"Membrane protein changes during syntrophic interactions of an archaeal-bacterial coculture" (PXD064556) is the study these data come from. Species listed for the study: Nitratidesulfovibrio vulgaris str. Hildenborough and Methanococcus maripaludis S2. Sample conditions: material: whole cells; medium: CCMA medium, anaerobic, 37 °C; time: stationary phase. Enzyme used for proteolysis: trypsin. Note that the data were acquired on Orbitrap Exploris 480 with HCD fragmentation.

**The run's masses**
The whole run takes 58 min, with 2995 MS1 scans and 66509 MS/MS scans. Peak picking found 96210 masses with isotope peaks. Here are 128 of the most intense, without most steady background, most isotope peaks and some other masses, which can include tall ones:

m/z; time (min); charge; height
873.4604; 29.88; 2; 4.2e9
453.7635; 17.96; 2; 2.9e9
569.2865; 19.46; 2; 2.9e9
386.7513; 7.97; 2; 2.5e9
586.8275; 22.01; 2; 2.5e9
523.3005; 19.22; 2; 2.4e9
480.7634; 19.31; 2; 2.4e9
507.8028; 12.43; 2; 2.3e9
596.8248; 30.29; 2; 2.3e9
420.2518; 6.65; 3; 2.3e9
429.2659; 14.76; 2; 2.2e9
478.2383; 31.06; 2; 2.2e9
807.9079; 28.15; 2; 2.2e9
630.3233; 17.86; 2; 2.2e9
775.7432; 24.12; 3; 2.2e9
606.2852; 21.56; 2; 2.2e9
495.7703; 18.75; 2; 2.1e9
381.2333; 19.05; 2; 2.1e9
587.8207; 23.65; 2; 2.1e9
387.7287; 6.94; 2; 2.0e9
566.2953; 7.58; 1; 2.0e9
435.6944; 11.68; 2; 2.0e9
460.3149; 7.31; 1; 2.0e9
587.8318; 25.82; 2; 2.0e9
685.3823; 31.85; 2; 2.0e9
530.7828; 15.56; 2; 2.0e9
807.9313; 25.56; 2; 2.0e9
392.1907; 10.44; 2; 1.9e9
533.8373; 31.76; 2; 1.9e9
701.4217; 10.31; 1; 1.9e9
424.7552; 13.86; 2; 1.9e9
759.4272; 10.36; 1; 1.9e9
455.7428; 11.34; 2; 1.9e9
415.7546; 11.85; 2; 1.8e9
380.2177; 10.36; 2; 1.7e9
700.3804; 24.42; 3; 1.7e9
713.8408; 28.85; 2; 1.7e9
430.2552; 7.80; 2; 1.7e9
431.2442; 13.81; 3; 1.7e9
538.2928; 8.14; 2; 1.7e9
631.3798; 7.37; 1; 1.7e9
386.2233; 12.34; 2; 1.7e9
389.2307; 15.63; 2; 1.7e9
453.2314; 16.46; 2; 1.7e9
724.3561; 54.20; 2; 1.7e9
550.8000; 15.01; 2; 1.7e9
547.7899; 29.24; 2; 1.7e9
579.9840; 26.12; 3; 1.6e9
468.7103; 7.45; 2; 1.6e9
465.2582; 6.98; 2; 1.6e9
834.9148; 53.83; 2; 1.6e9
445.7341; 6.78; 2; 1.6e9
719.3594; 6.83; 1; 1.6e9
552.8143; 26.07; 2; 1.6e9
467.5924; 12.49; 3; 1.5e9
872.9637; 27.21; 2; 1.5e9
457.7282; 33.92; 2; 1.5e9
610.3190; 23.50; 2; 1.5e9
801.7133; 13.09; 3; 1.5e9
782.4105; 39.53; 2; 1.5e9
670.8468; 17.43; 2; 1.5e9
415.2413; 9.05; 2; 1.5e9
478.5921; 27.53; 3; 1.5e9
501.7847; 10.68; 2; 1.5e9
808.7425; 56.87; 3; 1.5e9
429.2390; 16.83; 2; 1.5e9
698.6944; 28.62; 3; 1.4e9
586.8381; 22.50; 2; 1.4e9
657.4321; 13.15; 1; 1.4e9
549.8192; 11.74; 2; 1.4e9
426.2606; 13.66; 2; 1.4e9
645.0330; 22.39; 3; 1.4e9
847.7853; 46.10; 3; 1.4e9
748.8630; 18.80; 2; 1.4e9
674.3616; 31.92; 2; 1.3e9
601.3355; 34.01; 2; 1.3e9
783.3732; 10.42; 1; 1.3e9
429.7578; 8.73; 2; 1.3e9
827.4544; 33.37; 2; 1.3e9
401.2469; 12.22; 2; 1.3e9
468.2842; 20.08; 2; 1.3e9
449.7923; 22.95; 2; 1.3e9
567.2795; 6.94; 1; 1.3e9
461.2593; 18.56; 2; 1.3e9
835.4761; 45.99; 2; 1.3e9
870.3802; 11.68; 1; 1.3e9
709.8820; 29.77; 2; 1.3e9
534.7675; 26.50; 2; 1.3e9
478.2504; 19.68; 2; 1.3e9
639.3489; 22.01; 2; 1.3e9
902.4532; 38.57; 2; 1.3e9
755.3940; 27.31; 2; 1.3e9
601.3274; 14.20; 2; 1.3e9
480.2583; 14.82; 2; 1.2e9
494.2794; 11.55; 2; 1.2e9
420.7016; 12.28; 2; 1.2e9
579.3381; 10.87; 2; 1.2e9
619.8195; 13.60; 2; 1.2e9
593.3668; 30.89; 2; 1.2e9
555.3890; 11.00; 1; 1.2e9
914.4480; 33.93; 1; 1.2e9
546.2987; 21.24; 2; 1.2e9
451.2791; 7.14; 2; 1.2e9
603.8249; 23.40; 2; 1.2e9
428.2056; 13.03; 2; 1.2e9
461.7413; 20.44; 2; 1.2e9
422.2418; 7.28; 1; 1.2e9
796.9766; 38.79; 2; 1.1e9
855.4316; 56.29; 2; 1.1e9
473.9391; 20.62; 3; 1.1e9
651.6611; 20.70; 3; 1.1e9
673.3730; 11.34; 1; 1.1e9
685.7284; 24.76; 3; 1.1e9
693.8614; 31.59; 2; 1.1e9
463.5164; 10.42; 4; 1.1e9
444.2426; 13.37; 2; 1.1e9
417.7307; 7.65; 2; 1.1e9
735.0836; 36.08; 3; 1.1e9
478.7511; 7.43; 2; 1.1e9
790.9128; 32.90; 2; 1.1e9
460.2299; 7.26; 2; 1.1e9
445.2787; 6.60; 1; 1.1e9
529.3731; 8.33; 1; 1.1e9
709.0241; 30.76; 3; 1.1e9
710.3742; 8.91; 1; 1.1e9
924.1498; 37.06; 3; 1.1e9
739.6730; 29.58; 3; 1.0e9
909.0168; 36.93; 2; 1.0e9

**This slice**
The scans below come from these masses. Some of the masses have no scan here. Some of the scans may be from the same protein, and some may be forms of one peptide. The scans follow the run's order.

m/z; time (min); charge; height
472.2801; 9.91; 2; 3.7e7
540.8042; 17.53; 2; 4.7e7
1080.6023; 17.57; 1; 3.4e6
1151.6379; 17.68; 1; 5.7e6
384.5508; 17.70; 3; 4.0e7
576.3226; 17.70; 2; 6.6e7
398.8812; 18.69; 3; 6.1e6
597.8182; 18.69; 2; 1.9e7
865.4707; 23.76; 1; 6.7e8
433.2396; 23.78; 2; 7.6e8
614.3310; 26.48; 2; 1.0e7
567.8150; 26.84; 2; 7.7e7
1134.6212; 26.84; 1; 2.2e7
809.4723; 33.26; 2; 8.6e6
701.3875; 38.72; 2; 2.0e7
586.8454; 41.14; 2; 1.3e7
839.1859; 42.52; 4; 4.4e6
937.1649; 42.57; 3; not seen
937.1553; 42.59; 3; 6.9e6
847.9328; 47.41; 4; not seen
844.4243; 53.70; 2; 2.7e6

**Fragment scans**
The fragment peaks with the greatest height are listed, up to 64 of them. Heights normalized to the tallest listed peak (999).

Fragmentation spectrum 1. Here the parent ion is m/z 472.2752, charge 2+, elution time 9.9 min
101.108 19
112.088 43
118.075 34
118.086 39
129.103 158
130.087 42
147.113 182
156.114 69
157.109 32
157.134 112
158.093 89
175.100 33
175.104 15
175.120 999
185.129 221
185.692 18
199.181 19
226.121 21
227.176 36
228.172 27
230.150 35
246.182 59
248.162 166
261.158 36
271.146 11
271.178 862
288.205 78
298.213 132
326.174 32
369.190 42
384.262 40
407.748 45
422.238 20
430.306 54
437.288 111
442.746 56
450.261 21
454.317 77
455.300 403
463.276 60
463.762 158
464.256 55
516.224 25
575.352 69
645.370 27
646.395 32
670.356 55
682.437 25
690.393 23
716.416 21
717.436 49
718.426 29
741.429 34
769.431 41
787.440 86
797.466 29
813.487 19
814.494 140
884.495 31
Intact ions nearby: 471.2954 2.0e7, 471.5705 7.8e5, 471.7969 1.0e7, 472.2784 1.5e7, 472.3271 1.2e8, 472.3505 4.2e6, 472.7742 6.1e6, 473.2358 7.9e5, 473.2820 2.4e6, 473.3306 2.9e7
Peak assignments: y1 +R = 175.120, y5 = 575.352, y6 +D = 690.393, y7 +P = 787.440, b3 +RPD = 369.190, b6 +IST = 670.356, b7 +V = 769.431, y1-H2O = 157.109, y1-NH3 = 158.093, b4-H2O = 464.256, a7 = 741.429, precursor-NH3++ = 463.762, int PDI = 326.174, imm(R-NH3) = 112.088
Assignment: RPDISTVR (confidence 0.45); or something else (confidence 0.55)
Protein: UDP-glucuronate decarboxylase (DVU_2455, Q728Z7, Nitratidesulfovibrio vulgaris), if the peptide is right

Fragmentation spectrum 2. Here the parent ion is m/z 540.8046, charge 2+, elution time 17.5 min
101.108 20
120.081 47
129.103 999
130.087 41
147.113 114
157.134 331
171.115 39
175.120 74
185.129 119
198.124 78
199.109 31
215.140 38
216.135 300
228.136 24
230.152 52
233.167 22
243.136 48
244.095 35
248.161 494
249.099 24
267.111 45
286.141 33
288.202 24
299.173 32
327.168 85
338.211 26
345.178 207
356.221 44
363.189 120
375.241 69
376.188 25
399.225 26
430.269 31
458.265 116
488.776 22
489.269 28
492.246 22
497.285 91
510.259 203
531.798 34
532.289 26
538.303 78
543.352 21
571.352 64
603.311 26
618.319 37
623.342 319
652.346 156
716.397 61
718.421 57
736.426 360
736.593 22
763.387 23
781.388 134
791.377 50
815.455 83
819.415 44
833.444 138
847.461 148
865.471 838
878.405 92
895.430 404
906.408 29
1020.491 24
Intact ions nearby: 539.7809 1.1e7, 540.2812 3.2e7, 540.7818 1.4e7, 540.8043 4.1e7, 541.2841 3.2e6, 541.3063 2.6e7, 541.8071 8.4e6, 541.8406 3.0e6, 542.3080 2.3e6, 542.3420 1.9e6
Peak assignments: y1 +K = 147.113, y2 +T = 248.161, y3 +D = 363.189, y4 +F = 510.259, y5 +L = 623.342, y6 +I = 736.426, y7 +E = 865.471, y8++ +K = 497.285, b2 +SK = 216.135, b3 +E = 345.178, b4 +I = 458.265, b5 +L = 571.352, b6 +F = 718.421, b7 +D = 833.444, y1-H2O = 129.103, y1-NH3 = 130.087, y2-H2O = 230.152, y4-H2O = 492.246, y7-H2O = 847.461, y8-NH3++ = 488.776, b2-H2O = 198.124, b2-NH3 = 199.109, b3-H2O = 327.168, a4 = 430.269, a5 = 543.352, precursor-H2O++ = 531.798, precursor-NH3++ = 532.289, int EI-CO = 215.140, int EI = 243.136, int EIL-H2O = 338.211, int EIL = 356.221, int LFD = 376.188, int ILFD = 489.269, imm(K) = 101.108, imm(F) = 120.081
Assignment: SKEILFDTK (confidence 0.99)
Protein: Chaperonin GroEL (groEL, Q72AL6, Nitratidesulfovibrio vulgaris)

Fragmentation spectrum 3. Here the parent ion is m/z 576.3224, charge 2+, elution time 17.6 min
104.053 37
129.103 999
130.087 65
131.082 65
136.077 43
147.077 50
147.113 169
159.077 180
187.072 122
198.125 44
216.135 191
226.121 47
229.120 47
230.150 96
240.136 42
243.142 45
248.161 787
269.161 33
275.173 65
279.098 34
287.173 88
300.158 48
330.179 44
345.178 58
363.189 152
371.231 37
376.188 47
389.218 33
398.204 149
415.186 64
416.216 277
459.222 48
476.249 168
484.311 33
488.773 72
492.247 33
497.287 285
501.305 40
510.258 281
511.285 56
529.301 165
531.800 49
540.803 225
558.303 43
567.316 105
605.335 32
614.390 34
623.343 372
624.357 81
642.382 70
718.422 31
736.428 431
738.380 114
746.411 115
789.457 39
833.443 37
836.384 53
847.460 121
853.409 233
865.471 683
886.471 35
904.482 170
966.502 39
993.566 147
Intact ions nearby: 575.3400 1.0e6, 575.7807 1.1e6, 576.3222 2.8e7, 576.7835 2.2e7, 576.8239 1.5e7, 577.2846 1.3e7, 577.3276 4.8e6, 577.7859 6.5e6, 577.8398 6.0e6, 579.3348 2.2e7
Against scan 2, this peptide measures about 71.04 Da heavier. Recurring here: scan 2's y1, y2, y3, y4, y5, y6, y7 and y8++. Moved by the same mass: that scan's b2 to 287.173 (b3 here), b3 to 416.216 (b4 here), b4 to 529.301 (b5 here), b5 to 642.382 (b6 here), b6 to 789.457 (b7 here).
Peak assignments: y1 +K = 147.113, y2 +T = 248.161, y3 +D = 363.189, y4 +F = 510.258, y5 +L = 623.343, y6 +I = 736.428, y7 +E = 865.471, y8 +K = 993.566, y8++ = 497.287, y9++ +S = 540.803, b2 +AS = 159.077, b3 +K = 287.173, b4 +E = 416.216, b5 +I = 529.301, b6 +L = 642.382, b7 +F = 789.457, b8 +D = 904.482, y1-H2O = 129.103, y1-NH3 = 130.087, y2-H2O = 230.150, y3-H2O = 345.178, y4-H2O = 492.247, y5-H2O = 605.335, y6-H2O = 718.422, y7-H2O = 847.460, y8-NH3++ = 488.773, y9-H2O++ = 531.800, b3-H2O = 269.161, b4-H2O = 398.204, b5-H2O = 511.285, b8-H2O = 886.471, a2 = 131.082, a5 = 501.305, a6 = 614.390, precursor-H2O++ = 567.316, int SK-H2O = 198.125, int SK = 216.135, int KEI = 371.231, int LFD = 376.188
Assignment: ASKEILFDTK (confidence 0.99)
Protein: Chaperonin GroEL (groEL, Q72AL6, Nitratidesulfovibrio vulgaris)
Likely interfering peptide: DAIDYVSNKQ, charge 2, m/z 576.78; its peaks: y1 = 147.077, b2 = 187.072, y2 = 275.173, b3 = 300.158, y3 = 389.218, b4 = 415.186, y4 = 476.249, y6 = 738.380, y7 = 853.409

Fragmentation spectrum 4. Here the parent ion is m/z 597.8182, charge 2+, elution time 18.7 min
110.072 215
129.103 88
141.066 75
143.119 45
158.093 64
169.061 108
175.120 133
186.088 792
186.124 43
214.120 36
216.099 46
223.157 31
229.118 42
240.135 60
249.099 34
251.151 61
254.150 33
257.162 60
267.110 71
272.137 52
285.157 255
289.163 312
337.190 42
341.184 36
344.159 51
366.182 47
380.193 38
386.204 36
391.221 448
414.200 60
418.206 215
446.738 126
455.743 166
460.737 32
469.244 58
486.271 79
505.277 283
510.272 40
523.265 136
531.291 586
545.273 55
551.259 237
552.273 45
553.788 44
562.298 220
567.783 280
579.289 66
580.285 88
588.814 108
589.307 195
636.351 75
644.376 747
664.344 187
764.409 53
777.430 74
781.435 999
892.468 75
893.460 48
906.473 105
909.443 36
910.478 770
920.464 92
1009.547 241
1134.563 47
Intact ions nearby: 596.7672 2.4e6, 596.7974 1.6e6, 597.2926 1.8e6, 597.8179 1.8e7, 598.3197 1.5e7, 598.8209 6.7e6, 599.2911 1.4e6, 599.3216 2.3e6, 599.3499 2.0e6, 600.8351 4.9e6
Peak assignments: y1 +R = 175.120, y2 +N = 289.163, y3 +E = 418.206, y4 +L = 531.291, y5 +L = 644.376, y6 +H = 781.435, y6++ = 391.221, y7 +E = 910.478, y7++ = 455.743, y8 +V = 1009.547, y8++ = 505.277, y9++ +N = 562.298, b2 +AN = 186.088, b3 +V = 285.157, b4 +E = 414.200, b5 +H = 551.259, b6 +L = 664.344, b7 +L = 777.430, b8 +E = 906.473, y2-NH3 = 272.137, y6-NH3 = 764.409, y7-H2O = 892.468, y7-NH3 = 893.460, y7-H2O++ = 446.738, y9-NH3++ = 553.788, b2-NH3 = 169.061, a2 = 158.093, a3 = 257.162, a4 = 386.204, a5 = 523.265, a6 = 636.351, precursor-H2O++ = 588.814, precursor-NH3++ = 589.307, int NV-CO = 186.124, int NV = 214.120, int HL-CO = 223.157, int VE = 229.118, int EH-H2O = 249.099, int HL = 251.151, int EH = 267.110, int EHL = 380.193, imm(H) = 110.072
Assignment: ANVEHLLENR (confidence 0.99)
Protein: UDP-glucuronate decarboxylase (DVU_2455, Q728Z7, Nitratidesulfovibrio vulgaris)

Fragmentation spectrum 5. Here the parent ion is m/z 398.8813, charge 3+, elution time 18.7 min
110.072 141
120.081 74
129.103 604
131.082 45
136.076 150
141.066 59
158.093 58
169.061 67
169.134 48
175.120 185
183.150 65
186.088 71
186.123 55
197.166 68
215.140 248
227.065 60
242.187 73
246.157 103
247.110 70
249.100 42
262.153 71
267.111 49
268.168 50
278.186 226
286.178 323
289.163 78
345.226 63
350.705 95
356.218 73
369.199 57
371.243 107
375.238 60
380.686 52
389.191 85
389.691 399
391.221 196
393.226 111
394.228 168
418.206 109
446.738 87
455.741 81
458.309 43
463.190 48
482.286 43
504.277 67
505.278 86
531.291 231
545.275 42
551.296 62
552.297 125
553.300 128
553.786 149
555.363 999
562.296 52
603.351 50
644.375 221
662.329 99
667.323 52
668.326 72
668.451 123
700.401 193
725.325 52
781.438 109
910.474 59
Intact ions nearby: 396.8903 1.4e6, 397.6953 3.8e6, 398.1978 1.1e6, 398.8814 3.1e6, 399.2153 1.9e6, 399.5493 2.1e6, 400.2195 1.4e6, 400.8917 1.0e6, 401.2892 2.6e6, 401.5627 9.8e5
Same neutral mass as scan 4, at another charge and at about the same time. Recurring here: scan 4's y4, y5, y6, y6++, y7, y7++, y8++ and y9++.
Peak assignments: y1 +R = 175.120, y2 +N = 289.163, y3 +E = 418.206, y4 +L = 531.291, y5 +L = 644.375, y6 +H = 781.438, y6++ = 391.221, y7 +E = 910.474, y7++ = 455.741, y8++ +V = 505.278, y9++ +N = 562.296, b2 +AN = 186.088, y7-H2O++ = 446.738, y9-NH3++ = 553.786, b2-NH3 = 169.061, a2 = 158.093, int LLE = 356.218, imm(H) = 110.072
Assignment: ANVEHLLENR (confidence 0.99)
Protein: UDP-glucuronate decarboxylase (DVU_2455, Q728Z7, Nitratidesulfovibrio vulgaris)

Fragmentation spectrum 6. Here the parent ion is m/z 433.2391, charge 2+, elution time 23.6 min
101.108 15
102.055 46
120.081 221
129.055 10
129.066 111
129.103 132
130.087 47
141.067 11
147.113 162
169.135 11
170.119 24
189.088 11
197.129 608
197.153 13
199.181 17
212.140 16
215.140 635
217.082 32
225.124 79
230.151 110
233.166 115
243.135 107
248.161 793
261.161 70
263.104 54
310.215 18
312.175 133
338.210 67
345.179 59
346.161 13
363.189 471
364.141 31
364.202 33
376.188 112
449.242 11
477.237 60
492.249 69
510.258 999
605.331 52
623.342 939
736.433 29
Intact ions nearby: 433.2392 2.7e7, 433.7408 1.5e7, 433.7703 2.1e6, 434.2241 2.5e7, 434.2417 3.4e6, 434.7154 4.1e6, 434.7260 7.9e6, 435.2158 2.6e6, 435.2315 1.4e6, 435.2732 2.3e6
Relative to scan 2, this peptide measures about 215.13 Da lighter. Recurring here: scan 2's y1, y2, y3, y4, y5 and y6. Moved by the same mass: that scan's b4 to 243.135 (b2 here).
Peak assignments: y1 +K = 147.113, y2 +T = 248.161, y3 +D = 363.189, y4 +F = 510.258, y5 +L = 623.342, y5++ = 312.175, y6 +I = 736.433, b2 +EI = 243.135, y1-H2O = 129.103, y1-NH3 = 130.087, y2-H2O = 230.151, y3-H2O = 345.179, y3-NH3 = 346.161, y4-H2O = 492.249, y5-H2O = 605.331, b2-H2O = 225.124, b3-H2O = 338.210, a1 = 102.055, a2 = 215.140, int DT-CO = 189.088, int DT = 217.082, int LF-CO = 233.166, int LF = 261.161, int FD = 263.104, int LFD = 376.188, int LFDT = 477.237, imm(K) = 101.108, imm(F) = 120.081
Assignment: EILFDTK (confidence 0.99)
Protein: Chaperonin GroEL (groEL, Q72AL6, Nitratidesulfovibrio vulgaris)

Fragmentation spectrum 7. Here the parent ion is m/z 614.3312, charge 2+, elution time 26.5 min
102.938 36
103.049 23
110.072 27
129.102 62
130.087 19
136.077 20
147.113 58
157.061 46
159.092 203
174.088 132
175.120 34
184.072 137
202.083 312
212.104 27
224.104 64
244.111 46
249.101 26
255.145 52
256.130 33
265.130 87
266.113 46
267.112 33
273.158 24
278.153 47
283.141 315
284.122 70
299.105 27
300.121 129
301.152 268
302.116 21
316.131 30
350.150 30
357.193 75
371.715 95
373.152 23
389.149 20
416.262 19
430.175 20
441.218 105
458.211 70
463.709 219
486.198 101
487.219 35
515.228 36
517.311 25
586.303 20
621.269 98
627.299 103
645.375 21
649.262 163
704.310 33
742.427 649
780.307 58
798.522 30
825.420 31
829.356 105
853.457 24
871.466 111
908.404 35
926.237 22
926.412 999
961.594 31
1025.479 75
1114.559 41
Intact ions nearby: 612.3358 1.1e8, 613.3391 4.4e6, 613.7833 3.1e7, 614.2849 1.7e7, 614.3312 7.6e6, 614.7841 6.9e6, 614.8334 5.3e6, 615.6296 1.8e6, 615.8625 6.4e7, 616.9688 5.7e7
Peak assignments: y1 +R = 175.120, y3 +QL = 416.262, y4 +T = 517.311, y5 +Q = 645.375, y6 +P = 742.427, y6++ = 371.715, y7 +E = 871.466, y9 +GW = 1114.559, b3 +LGW = 357.193, y7-H2O = 853.457, int GWE = 373.152, imm(W) = 159.092
Assignment: LGWEPQTQLR (confidence 0.99)
Protein: UDP-glucuronate decarboxylase (DVU_2455, Q728Z7, Nitratidesulfovibrio vulgaris)
Likely interfering peptide: NSVPSDWYMK, charge 2, m/z 613.78; its peaks: y1 = 147.113, b2 = 202.083, y2 = 278.153, b3 = 301.152, y3 = 441.218, y4 = 627.299, y6 = 829.356, y7 = 926.412, y8 = 1025.479

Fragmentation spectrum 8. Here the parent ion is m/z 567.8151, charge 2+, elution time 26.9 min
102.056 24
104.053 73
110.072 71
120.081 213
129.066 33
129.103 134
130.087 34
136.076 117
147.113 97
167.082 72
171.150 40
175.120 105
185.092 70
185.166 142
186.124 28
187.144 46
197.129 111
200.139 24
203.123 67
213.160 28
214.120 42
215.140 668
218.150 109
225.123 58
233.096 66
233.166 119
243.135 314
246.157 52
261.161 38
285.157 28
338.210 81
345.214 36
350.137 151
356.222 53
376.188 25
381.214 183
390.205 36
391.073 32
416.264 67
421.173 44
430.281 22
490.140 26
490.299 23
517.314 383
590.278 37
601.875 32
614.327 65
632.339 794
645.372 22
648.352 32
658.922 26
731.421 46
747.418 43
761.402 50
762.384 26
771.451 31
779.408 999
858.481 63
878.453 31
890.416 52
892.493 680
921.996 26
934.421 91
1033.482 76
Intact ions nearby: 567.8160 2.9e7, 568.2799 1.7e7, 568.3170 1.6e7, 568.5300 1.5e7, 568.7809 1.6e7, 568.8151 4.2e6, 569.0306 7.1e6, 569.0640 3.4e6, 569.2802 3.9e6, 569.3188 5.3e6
Compared with scan 6, the neutral mass is about 269.15 Da heavier. Shared peaks include scan 6's b2. Shifted by that mass: scan 6's y1 to 416.264 (y3 here), y2 to 517.314 (y4 here), y3 to 632.339 (y5 here), y4 to 779.408 (y6 here), y5 to 892.493 (y7 here).
Peak assignments: y1 +R = 175.120, y2 +A = 246.157, y3 +K(ac) = 416.264, y4 +T = 517.314, y5 +D = 632.339, y6 +F = 779.408, y6++ = 390.205, y7 +L = 892.493, b2 +EI = 243.135, b3 +L = 356.222, y5-H2O = 614.327, y6-H2O = 761.402, y6-NH3 = 762.384, b2-H2O = 225.123, b3-H2O = 338.210, a1 = 102.056, a2 = 215.140, int LF-CO = 233.166, int LF = 261.161, int LFD = 376.188, imm(F) = 120.081
Assignment: EILFDTK(ac)AR (confidence 0.99)
Protein: Chaperonin GroEL (groEL, Q72AL6, Nitratidesulfovibrio vulgaris)

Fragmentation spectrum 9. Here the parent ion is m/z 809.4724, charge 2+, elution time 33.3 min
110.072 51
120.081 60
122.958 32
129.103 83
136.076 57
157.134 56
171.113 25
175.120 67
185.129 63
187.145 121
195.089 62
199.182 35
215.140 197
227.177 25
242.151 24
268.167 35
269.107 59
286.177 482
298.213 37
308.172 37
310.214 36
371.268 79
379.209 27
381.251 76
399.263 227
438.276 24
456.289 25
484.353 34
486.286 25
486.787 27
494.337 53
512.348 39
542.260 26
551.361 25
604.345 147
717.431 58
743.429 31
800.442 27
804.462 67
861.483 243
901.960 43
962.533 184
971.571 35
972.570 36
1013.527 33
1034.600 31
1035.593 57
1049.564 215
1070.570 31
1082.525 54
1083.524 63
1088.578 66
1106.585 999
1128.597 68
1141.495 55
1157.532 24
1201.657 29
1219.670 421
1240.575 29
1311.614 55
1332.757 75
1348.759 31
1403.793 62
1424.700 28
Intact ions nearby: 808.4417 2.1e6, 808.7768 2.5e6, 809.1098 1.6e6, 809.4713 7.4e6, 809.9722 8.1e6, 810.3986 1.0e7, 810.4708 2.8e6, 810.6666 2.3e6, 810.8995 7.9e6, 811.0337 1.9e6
Peak assignments: y1 +R = 175.120, y6 = 604.345, y7 +I = 717.431, y8 +S = 804.462, y9 +G = 861.483, y10 +T = 962.533, y11 +S = 1049.564, y12 +G = 1106.585, y13 +L = 1219.670, y14 +L = 1332.757, y15 +A = 1403.793, b2 +TL = 215.140, b3 +A = 286.177, b4 +L = 399.263, b5 +L = 512.348, y12-H2O = 1088.578, y13-H2O = 1201.657, b3-H2O = 268.167, b4-H2O = 381.251, b5-H2O = 494.337, b6-H2O = 551.361, a2 = 187.145, a4 = 371.268, a5 = 484.353, int LA-CO = 157.134, int LG = 171.113, int LA = 185.129, int LL-CO = 199.182, int LL = 227.177, int LAL = 298.213
Assignment: TLALLGSTGSIGTSALR (confidence 0.90)
Protein: 1-deoxy-D-xylulose 5-phosphate reductoisomerase (dxr, Q72DR3, Nitratidesulfovibrio vulgaris)

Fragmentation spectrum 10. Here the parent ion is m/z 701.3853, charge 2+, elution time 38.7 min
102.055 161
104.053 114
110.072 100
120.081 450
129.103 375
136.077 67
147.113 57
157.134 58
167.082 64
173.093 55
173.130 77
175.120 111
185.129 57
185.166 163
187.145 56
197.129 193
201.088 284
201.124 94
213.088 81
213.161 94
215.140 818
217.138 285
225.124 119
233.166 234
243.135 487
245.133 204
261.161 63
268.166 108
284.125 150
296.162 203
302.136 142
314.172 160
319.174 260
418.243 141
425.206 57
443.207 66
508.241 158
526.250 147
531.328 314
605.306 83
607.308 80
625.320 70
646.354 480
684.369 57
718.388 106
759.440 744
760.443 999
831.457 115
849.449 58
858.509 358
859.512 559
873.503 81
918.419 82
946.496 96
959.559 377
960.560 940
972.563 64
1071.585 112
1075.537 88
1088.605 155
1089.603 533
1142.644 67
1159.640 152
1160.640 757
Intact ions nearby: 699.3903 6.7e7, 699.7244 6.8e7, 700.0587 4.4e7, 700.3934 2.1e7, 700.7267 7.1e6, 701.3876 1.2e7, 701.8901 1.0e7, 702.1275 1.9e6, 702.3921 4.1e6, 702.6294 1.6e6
Peak assignments: y1 +R = 175.120, y3 +GS = 319.174, y4 +V = 418.243, y5 +L = 531.328, y6 +D = 646.354, y7 +I = 759.440, y8 +V = 858.509, y9 +T = 959.559, y10 +E = 1088.605, y11 +A = 1159.640, b2 +EL = 243.135, b3 +A = 314.172, b2-H2O = 225.124, b3-H2O = 296.162, b4-H2O = 425.206, b5-H2O = 526.250, b6-H2O = 625.320, a1 = 102.055, a2 = 215.140, int AET-H2O = 284.125, int AET = 302.136
Assignment: ELAETVIDLVGSR (confidence 0.99)
Protein: UDP-glucuronate decarboxylase (DVU_2455, Q728Z7, Nitratidesulfovibrio vulgaris)

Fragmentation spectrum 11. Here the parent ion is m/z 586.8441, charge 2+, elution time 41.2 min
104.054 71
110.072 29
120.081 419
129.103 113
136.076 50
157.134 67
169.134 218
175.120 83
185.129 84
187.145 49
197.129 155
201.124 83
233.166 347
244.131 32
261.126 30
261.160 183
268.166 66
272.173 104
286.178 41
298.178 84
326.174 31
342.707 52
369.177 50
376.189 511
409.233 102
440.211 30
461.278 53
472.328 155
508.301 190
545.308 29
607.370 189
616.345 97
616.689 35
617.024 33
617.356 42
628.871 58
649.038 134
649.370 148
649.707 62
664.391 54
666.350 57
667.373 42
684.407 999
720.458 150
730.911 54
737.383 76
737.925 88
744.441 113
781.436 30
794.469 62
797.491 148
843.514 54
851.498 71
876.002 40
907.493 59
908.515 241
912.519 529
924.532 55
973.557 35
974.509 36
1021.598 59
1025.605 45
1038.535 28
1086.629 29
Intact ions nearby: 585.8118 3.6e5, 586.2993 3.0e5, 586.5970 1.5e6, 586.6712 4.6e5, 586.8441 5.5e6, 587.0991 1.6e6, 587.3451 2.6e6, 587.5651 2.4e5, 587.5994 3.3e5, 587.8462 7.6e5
Peak assignments: y1 +R = 175.120, y4 +IIA = 472.328, y6 +PD = 684.407, y6++ = 342.707, y7 +I = 797.491, y8 +D = 912.519, y9 +L = 1025.605, b2 +FL = 261.160, b3 +D = 376.189, a2 = 233.166, int DIP = 326.174, imm(F) = 120.081
Assignment: FLDIPDIIAR (confidence 0.99)
Protein: 1-deoxy-D-xylulose 5-phosphate reductoisomerase (dxr, Q72DR3, Nitratidesulfovibrio vulgaris)
Likely interfering peptide: LATLPPYLFAGIDKVKAEVAAR, charge 4, m/z 586.60; its peaks: b2 = 185.129, b3 = 286.178, y5 = 545.308, y6 = 616.345, y7 = 744.441, y8 = 843.514, y10 = 1086.629

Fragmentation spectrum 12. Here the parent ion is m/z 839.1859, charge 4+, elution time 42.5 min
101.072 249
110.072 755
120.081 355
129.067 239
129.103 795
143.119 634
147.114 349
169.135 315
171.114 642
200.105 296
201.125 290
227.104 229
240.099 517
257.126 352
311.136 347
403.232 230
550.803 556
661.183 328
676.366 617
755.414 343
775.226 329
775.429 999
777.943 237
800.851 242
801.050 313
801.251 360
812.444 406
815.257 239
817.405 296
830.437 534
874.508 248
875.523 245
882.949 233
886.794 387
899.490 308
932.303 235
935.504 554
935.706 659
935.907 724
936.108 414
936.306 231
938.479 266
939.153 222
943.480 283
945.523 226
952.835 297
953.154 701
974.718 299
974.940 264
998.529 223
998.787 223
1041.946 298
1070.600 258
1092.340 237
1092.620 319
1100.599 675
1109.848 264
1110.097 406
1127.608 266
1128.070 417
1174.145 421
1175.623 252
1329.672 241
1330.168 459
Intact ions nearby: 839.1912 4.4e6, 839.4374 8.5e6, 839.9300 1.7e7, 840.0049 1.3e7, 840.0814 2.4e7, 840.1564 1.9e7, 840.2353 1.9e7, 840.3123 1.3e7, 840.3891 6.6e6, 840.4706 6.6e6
Peak assignments: none made
Assignment: not identified

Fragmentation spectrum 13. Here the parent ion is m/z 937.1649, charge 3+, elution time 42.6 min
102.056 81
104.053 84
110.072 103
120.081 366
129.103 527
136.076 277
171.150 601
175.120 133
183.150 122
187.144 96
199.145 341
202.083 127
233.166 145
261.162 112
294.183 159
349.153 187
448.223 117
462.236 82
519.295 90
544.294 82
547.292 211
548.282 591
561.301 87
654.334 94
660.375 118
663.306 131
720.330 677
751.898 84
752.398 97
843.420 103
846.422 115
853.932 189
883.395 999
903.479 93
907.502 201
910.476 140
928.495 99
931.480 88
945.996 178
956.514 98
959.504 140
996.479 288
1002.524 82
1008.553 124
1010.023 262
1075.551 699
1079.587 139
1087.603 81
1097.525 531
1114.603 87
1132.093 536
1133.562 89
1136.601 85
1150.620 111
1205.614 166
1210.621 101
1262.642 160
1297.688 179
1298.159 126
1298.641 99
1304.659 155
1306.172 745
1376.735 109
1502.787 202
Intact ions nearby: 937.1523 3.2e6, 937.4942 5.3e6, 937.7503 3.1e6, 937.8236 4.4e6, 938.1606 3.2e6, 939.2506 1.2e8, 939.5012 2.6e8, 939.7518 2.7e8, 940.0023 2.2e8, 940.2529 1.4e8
Peak assignments: y1 +R = 175.120, y5 = 548.282, y6 +D = 663.306, y7 +G = 720.330, y8 +Y = 883.395, y9 +I = 996.479, y10 +T = 1097.525, y11 +I = 1210.621, y12++ +P = 654.334, y15++ +RNE = 853.932, y16++ +L = 910.476, y17++ +A = 945.996, y18++ +Q = 1010.023, y19++ +M = 1075.551, y20++ +I = 1132.093, y21++ +F = 1205.614, y22++ +N = 1262.642, y23++ +S = 1306.172, b2 +VV = 199.145, b5 +SNF = 547.292, b6 +I = 660.375, b13 = 1502.787, b13++ = 751.898, b16++ +PIT = 907.502, a2 = 171.150, a5 = 519.295, precursor-NH3+++ = 931.480, int SN = 202.083, int FI-CO = 233.166, int FI = 261.162, int SNF = 349.153, int VSNF = 448.223, int SNFI = 462.236, imm(E) = 102.056, imm(M) = 104.053, imm(F) = 120.081, imm(Y) = 136.076, b13++ isotope = 752.398
Assignment: VVSNFIMQALRNEPITIYGDGSQTR (confidence 0.90)
Protein: UDP-glucuronate decarboxylase (DVU_2455, Q728Z7, Nitratidesulfovibrio vulgaris)

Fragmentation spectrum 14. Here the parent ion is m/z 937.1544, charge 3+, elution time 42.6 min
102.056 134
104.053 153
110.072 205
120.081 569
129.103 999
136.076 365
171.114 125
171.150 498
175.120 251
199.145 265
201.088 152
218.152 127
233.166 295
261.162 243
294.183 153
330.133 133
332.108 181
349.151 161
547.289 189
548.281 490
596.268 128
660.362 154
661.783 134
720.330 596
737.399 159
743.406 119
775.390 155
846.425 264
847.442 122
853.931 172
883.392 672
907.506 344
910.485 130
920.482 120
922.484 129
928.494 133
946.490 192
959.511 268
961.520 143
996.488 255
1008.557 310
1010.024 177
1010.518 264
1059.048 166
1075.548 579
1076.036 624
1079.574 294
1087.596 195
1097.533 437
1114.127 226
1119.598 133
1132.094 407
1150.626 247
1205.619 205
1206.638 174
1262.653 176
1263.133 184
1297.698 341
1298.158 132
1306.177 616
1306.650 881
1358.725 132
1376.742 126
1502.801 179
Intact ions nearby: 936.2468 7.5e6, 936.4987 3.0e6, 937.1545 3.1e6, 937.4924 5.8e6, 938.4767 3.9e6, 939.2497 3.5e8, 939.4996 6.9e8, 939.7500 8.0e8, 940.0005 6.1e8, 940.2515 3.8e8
Same precursor as scan 13 and at about the same time. The peaks in common include that scan's y15++, y16++, y18++, y19++, y20++, y21++, y22++ and y23++.
Peak assignments: y1 +R = 175.120, y5 = 548.281, y7 +GD = 720.330, y8 +Y = 883.392, y9 +I = 996.488, y10 +T = 1097.533, y15++ = 853.931, y16++ +L = 910.485, y18++ +QA = 1010.024, y19++ +M = 1075.548, y20++ +I = 1132.094, y21++ +F = 1205.619, y22++ +N = 1262.653, y23++ +S = 1306.177, b2 +VV = 199.145, b5 +SNF = 547.289, b6 +I = 660.362, b13 = 1502.801, b16++ +PIT = 907.506, a2 = 171.150, int FI-CO = 233.166, int FI = 261.162, int SNF = 349.151, imm(E) = 102.056, imm(M) = 104.053, imm(F) = 120.081, imm(Y) = 136.076, y18++ isotope = 1010.518
Assignment: VVSNFIMQALRNEPITIYGDGSQTR (confidence 0.99)
Protein: UDP-glucuronate decarboxylase (DVU_2455, Q728Z7, Nitratidesulfovibrio vulgaris)
Likely interfering peptide: SDEVFFAATGISGGTFLR, charge 2, m/z 937.97; its peaks: b3 = 332.108, y7 = 737.399, y10 = 1008.557, y12 = 1150.626, y13 = 1297.698

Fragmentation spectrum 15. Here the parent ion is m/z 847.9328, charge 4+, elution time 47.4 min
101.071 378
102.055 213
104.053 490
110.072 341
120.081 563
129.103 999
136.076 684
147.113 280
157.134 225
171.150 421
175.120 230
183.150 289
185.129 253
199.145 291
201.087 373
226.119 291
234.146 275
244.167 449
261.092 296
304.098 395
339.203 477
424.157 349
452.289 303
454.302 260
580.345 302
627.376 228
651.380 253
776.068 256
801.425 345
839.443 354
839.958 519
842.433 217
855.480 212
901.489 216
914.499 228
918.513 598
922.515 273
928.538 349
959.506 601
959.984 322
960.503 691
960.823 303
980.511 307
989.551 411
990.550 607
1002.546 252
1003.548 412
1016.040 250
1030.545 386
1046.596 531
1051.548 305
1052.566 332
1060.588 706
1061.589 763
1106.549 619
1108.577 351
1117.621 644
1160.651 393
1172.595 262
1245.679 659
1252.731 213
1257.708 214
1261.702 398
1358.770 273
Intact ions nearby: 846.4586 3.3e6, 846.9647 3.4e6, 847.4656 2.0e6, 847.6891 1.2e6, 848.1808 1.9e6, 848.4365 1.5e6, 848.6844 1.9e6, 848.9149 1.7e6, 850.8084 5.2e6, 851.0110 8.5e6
Peak assignments: none made
Assignment: not identified

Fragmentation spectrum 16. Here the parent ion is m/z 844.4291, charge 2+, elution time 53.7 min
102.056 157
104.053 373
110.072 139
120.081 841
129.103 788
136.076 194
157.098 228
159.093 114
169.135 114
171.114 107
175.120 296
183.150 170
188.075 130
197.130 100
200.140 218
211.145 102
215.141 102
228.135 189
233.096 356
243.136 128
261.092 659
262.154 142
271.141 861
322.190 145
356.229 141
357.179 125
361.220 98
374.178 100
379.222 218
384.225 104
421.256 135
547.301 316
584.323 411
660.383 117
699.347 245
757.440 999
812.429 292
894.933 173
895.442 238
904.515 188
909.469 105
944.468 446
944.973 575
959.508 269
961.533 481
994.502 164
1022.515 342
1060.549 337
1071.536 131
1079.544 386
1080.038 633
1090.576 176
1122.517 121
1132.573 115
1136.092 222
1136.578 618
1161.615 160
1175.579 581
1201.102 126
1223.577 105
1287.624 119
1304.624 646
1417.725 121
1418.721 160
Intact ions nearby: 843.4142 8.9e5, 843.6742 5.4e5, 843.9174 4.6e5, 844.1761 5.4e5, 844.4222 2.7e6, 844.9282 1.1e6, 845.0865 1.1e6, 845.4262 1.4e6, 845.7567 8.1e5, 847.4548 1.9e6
Peak assignments: y1 +R = 175.120, y2 +F = 322.190, y3 +V = 421.256, y4 +Y = 584.323, y5 +D = 699.347, y6 +L = 812.429, y7 +F = 959.508, y8 +T = 1060.549, y9 +D = 1175.579, y10 +E = 1304.624, y11 +L = 1417.725, b2 +GV = 157.098, b3 +N = 271.141, b4 +L = 384.225, a2 = 129.103, a4 = 356.229, int NLE = 357.179, imm(E) = 102.056, imm(F) = 120.081, imm(Y) = 136.076, y11 isotope = 1418.721
Assignment: GVNLEDTFLDYVFR (confidence 0.99)
Protein: NOL1/NOP2/sun family putative RNA methylase (HNP88_001205, A0A7J9NU54, Methanococcus maripaludis)

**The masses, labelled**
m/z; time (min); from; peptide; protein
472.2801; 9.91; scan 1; RPDISTVR (only a guess); UDP-glucuronate decarboxylase (Q728Z7), if the peptide is right
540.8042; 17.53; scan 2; SKEILFDTK; groEL
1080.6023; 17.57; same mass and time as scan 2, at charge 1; SKEILFDTK; groEL
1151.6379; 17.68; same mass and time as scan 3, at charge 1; ASKEILFDTK; groEL
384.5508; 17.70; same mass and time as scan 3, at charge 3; ASKEILFDTK; groEL
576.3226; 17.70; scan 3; ASKEILFDTK; groEL
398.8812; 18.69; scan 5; ANVEHLLENR; UDP-glucuronate decarboxylase (Q728Z7)
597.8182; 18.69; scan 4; ANVEHLLENR; UDP-glucuronate decarboxylase (Q728Z7)
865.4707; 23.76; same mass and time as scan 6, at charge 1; EILFDTK; groEL
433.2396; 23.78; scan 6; EILFDTK; groEL
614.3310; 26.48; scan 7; LGWEPQTQLR; UDP-glucuronate decarboxylase (Q728Z7)
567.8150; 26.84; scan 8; EILFDTK(ac)AR; groEL
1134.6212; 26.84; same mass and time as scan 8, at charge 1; EILFDTK(ac)AR; groEL
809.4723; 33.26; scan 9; TLALLGSTGSIGTSALR; dxr
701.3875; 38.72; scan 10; ELAETVIDLVGSR; UDP-glucuronate decarboxylase (Q728Z7)
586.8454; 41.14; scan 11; FLDIPDIIAR; dxr
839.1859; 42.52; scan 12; no label; -
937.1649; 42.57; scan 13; VVSNFIMQALRNEPITIYGDGSQTR; UDP-glucuronate decarboxylase (Q728Z7)
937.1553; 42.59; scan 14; VVSNFIMQALRNEPITIYGDGSQTR; UDP-glucuronate decarboxylase (Q728Z7)
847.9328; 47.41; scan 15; no label; -
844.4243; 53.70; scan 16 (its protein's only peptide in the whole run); GVNLEDTFLDYVFR; NOL1/NOP2/sun family putative RNA methylase (A0A7J9NU54) (rests on one peptide)

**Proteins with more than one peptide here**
- Scans 2, 3, 6 and 8: 4 peptides of Chaperonin GroEL (groEL, Q72AL6, Nitratidesulfovibrio vulgaris). These scans cover residues 2-13 of its 547 residues.
- Scans 4, 5, 7, 10, 13 and 14: 4 peptides of UDP-glucuronate decarboxylase (DVU_2455, Q728Z7, Nitratidesulfovibrio vulgaris). These scans cover residues 43-52, 189-213, 251-263 and 290-299 of its 316 residues. Scan 1 may belong here too.
- Scans 9 and 11: 2 peptides of 1-deoxy-D-xylulose 5-phosphate reductoisomerase (dxr, Q72DR3, Nitratidesulfovibrio vulgaris). These scans cover residues 20-36 and 359-368 of its 408 residues.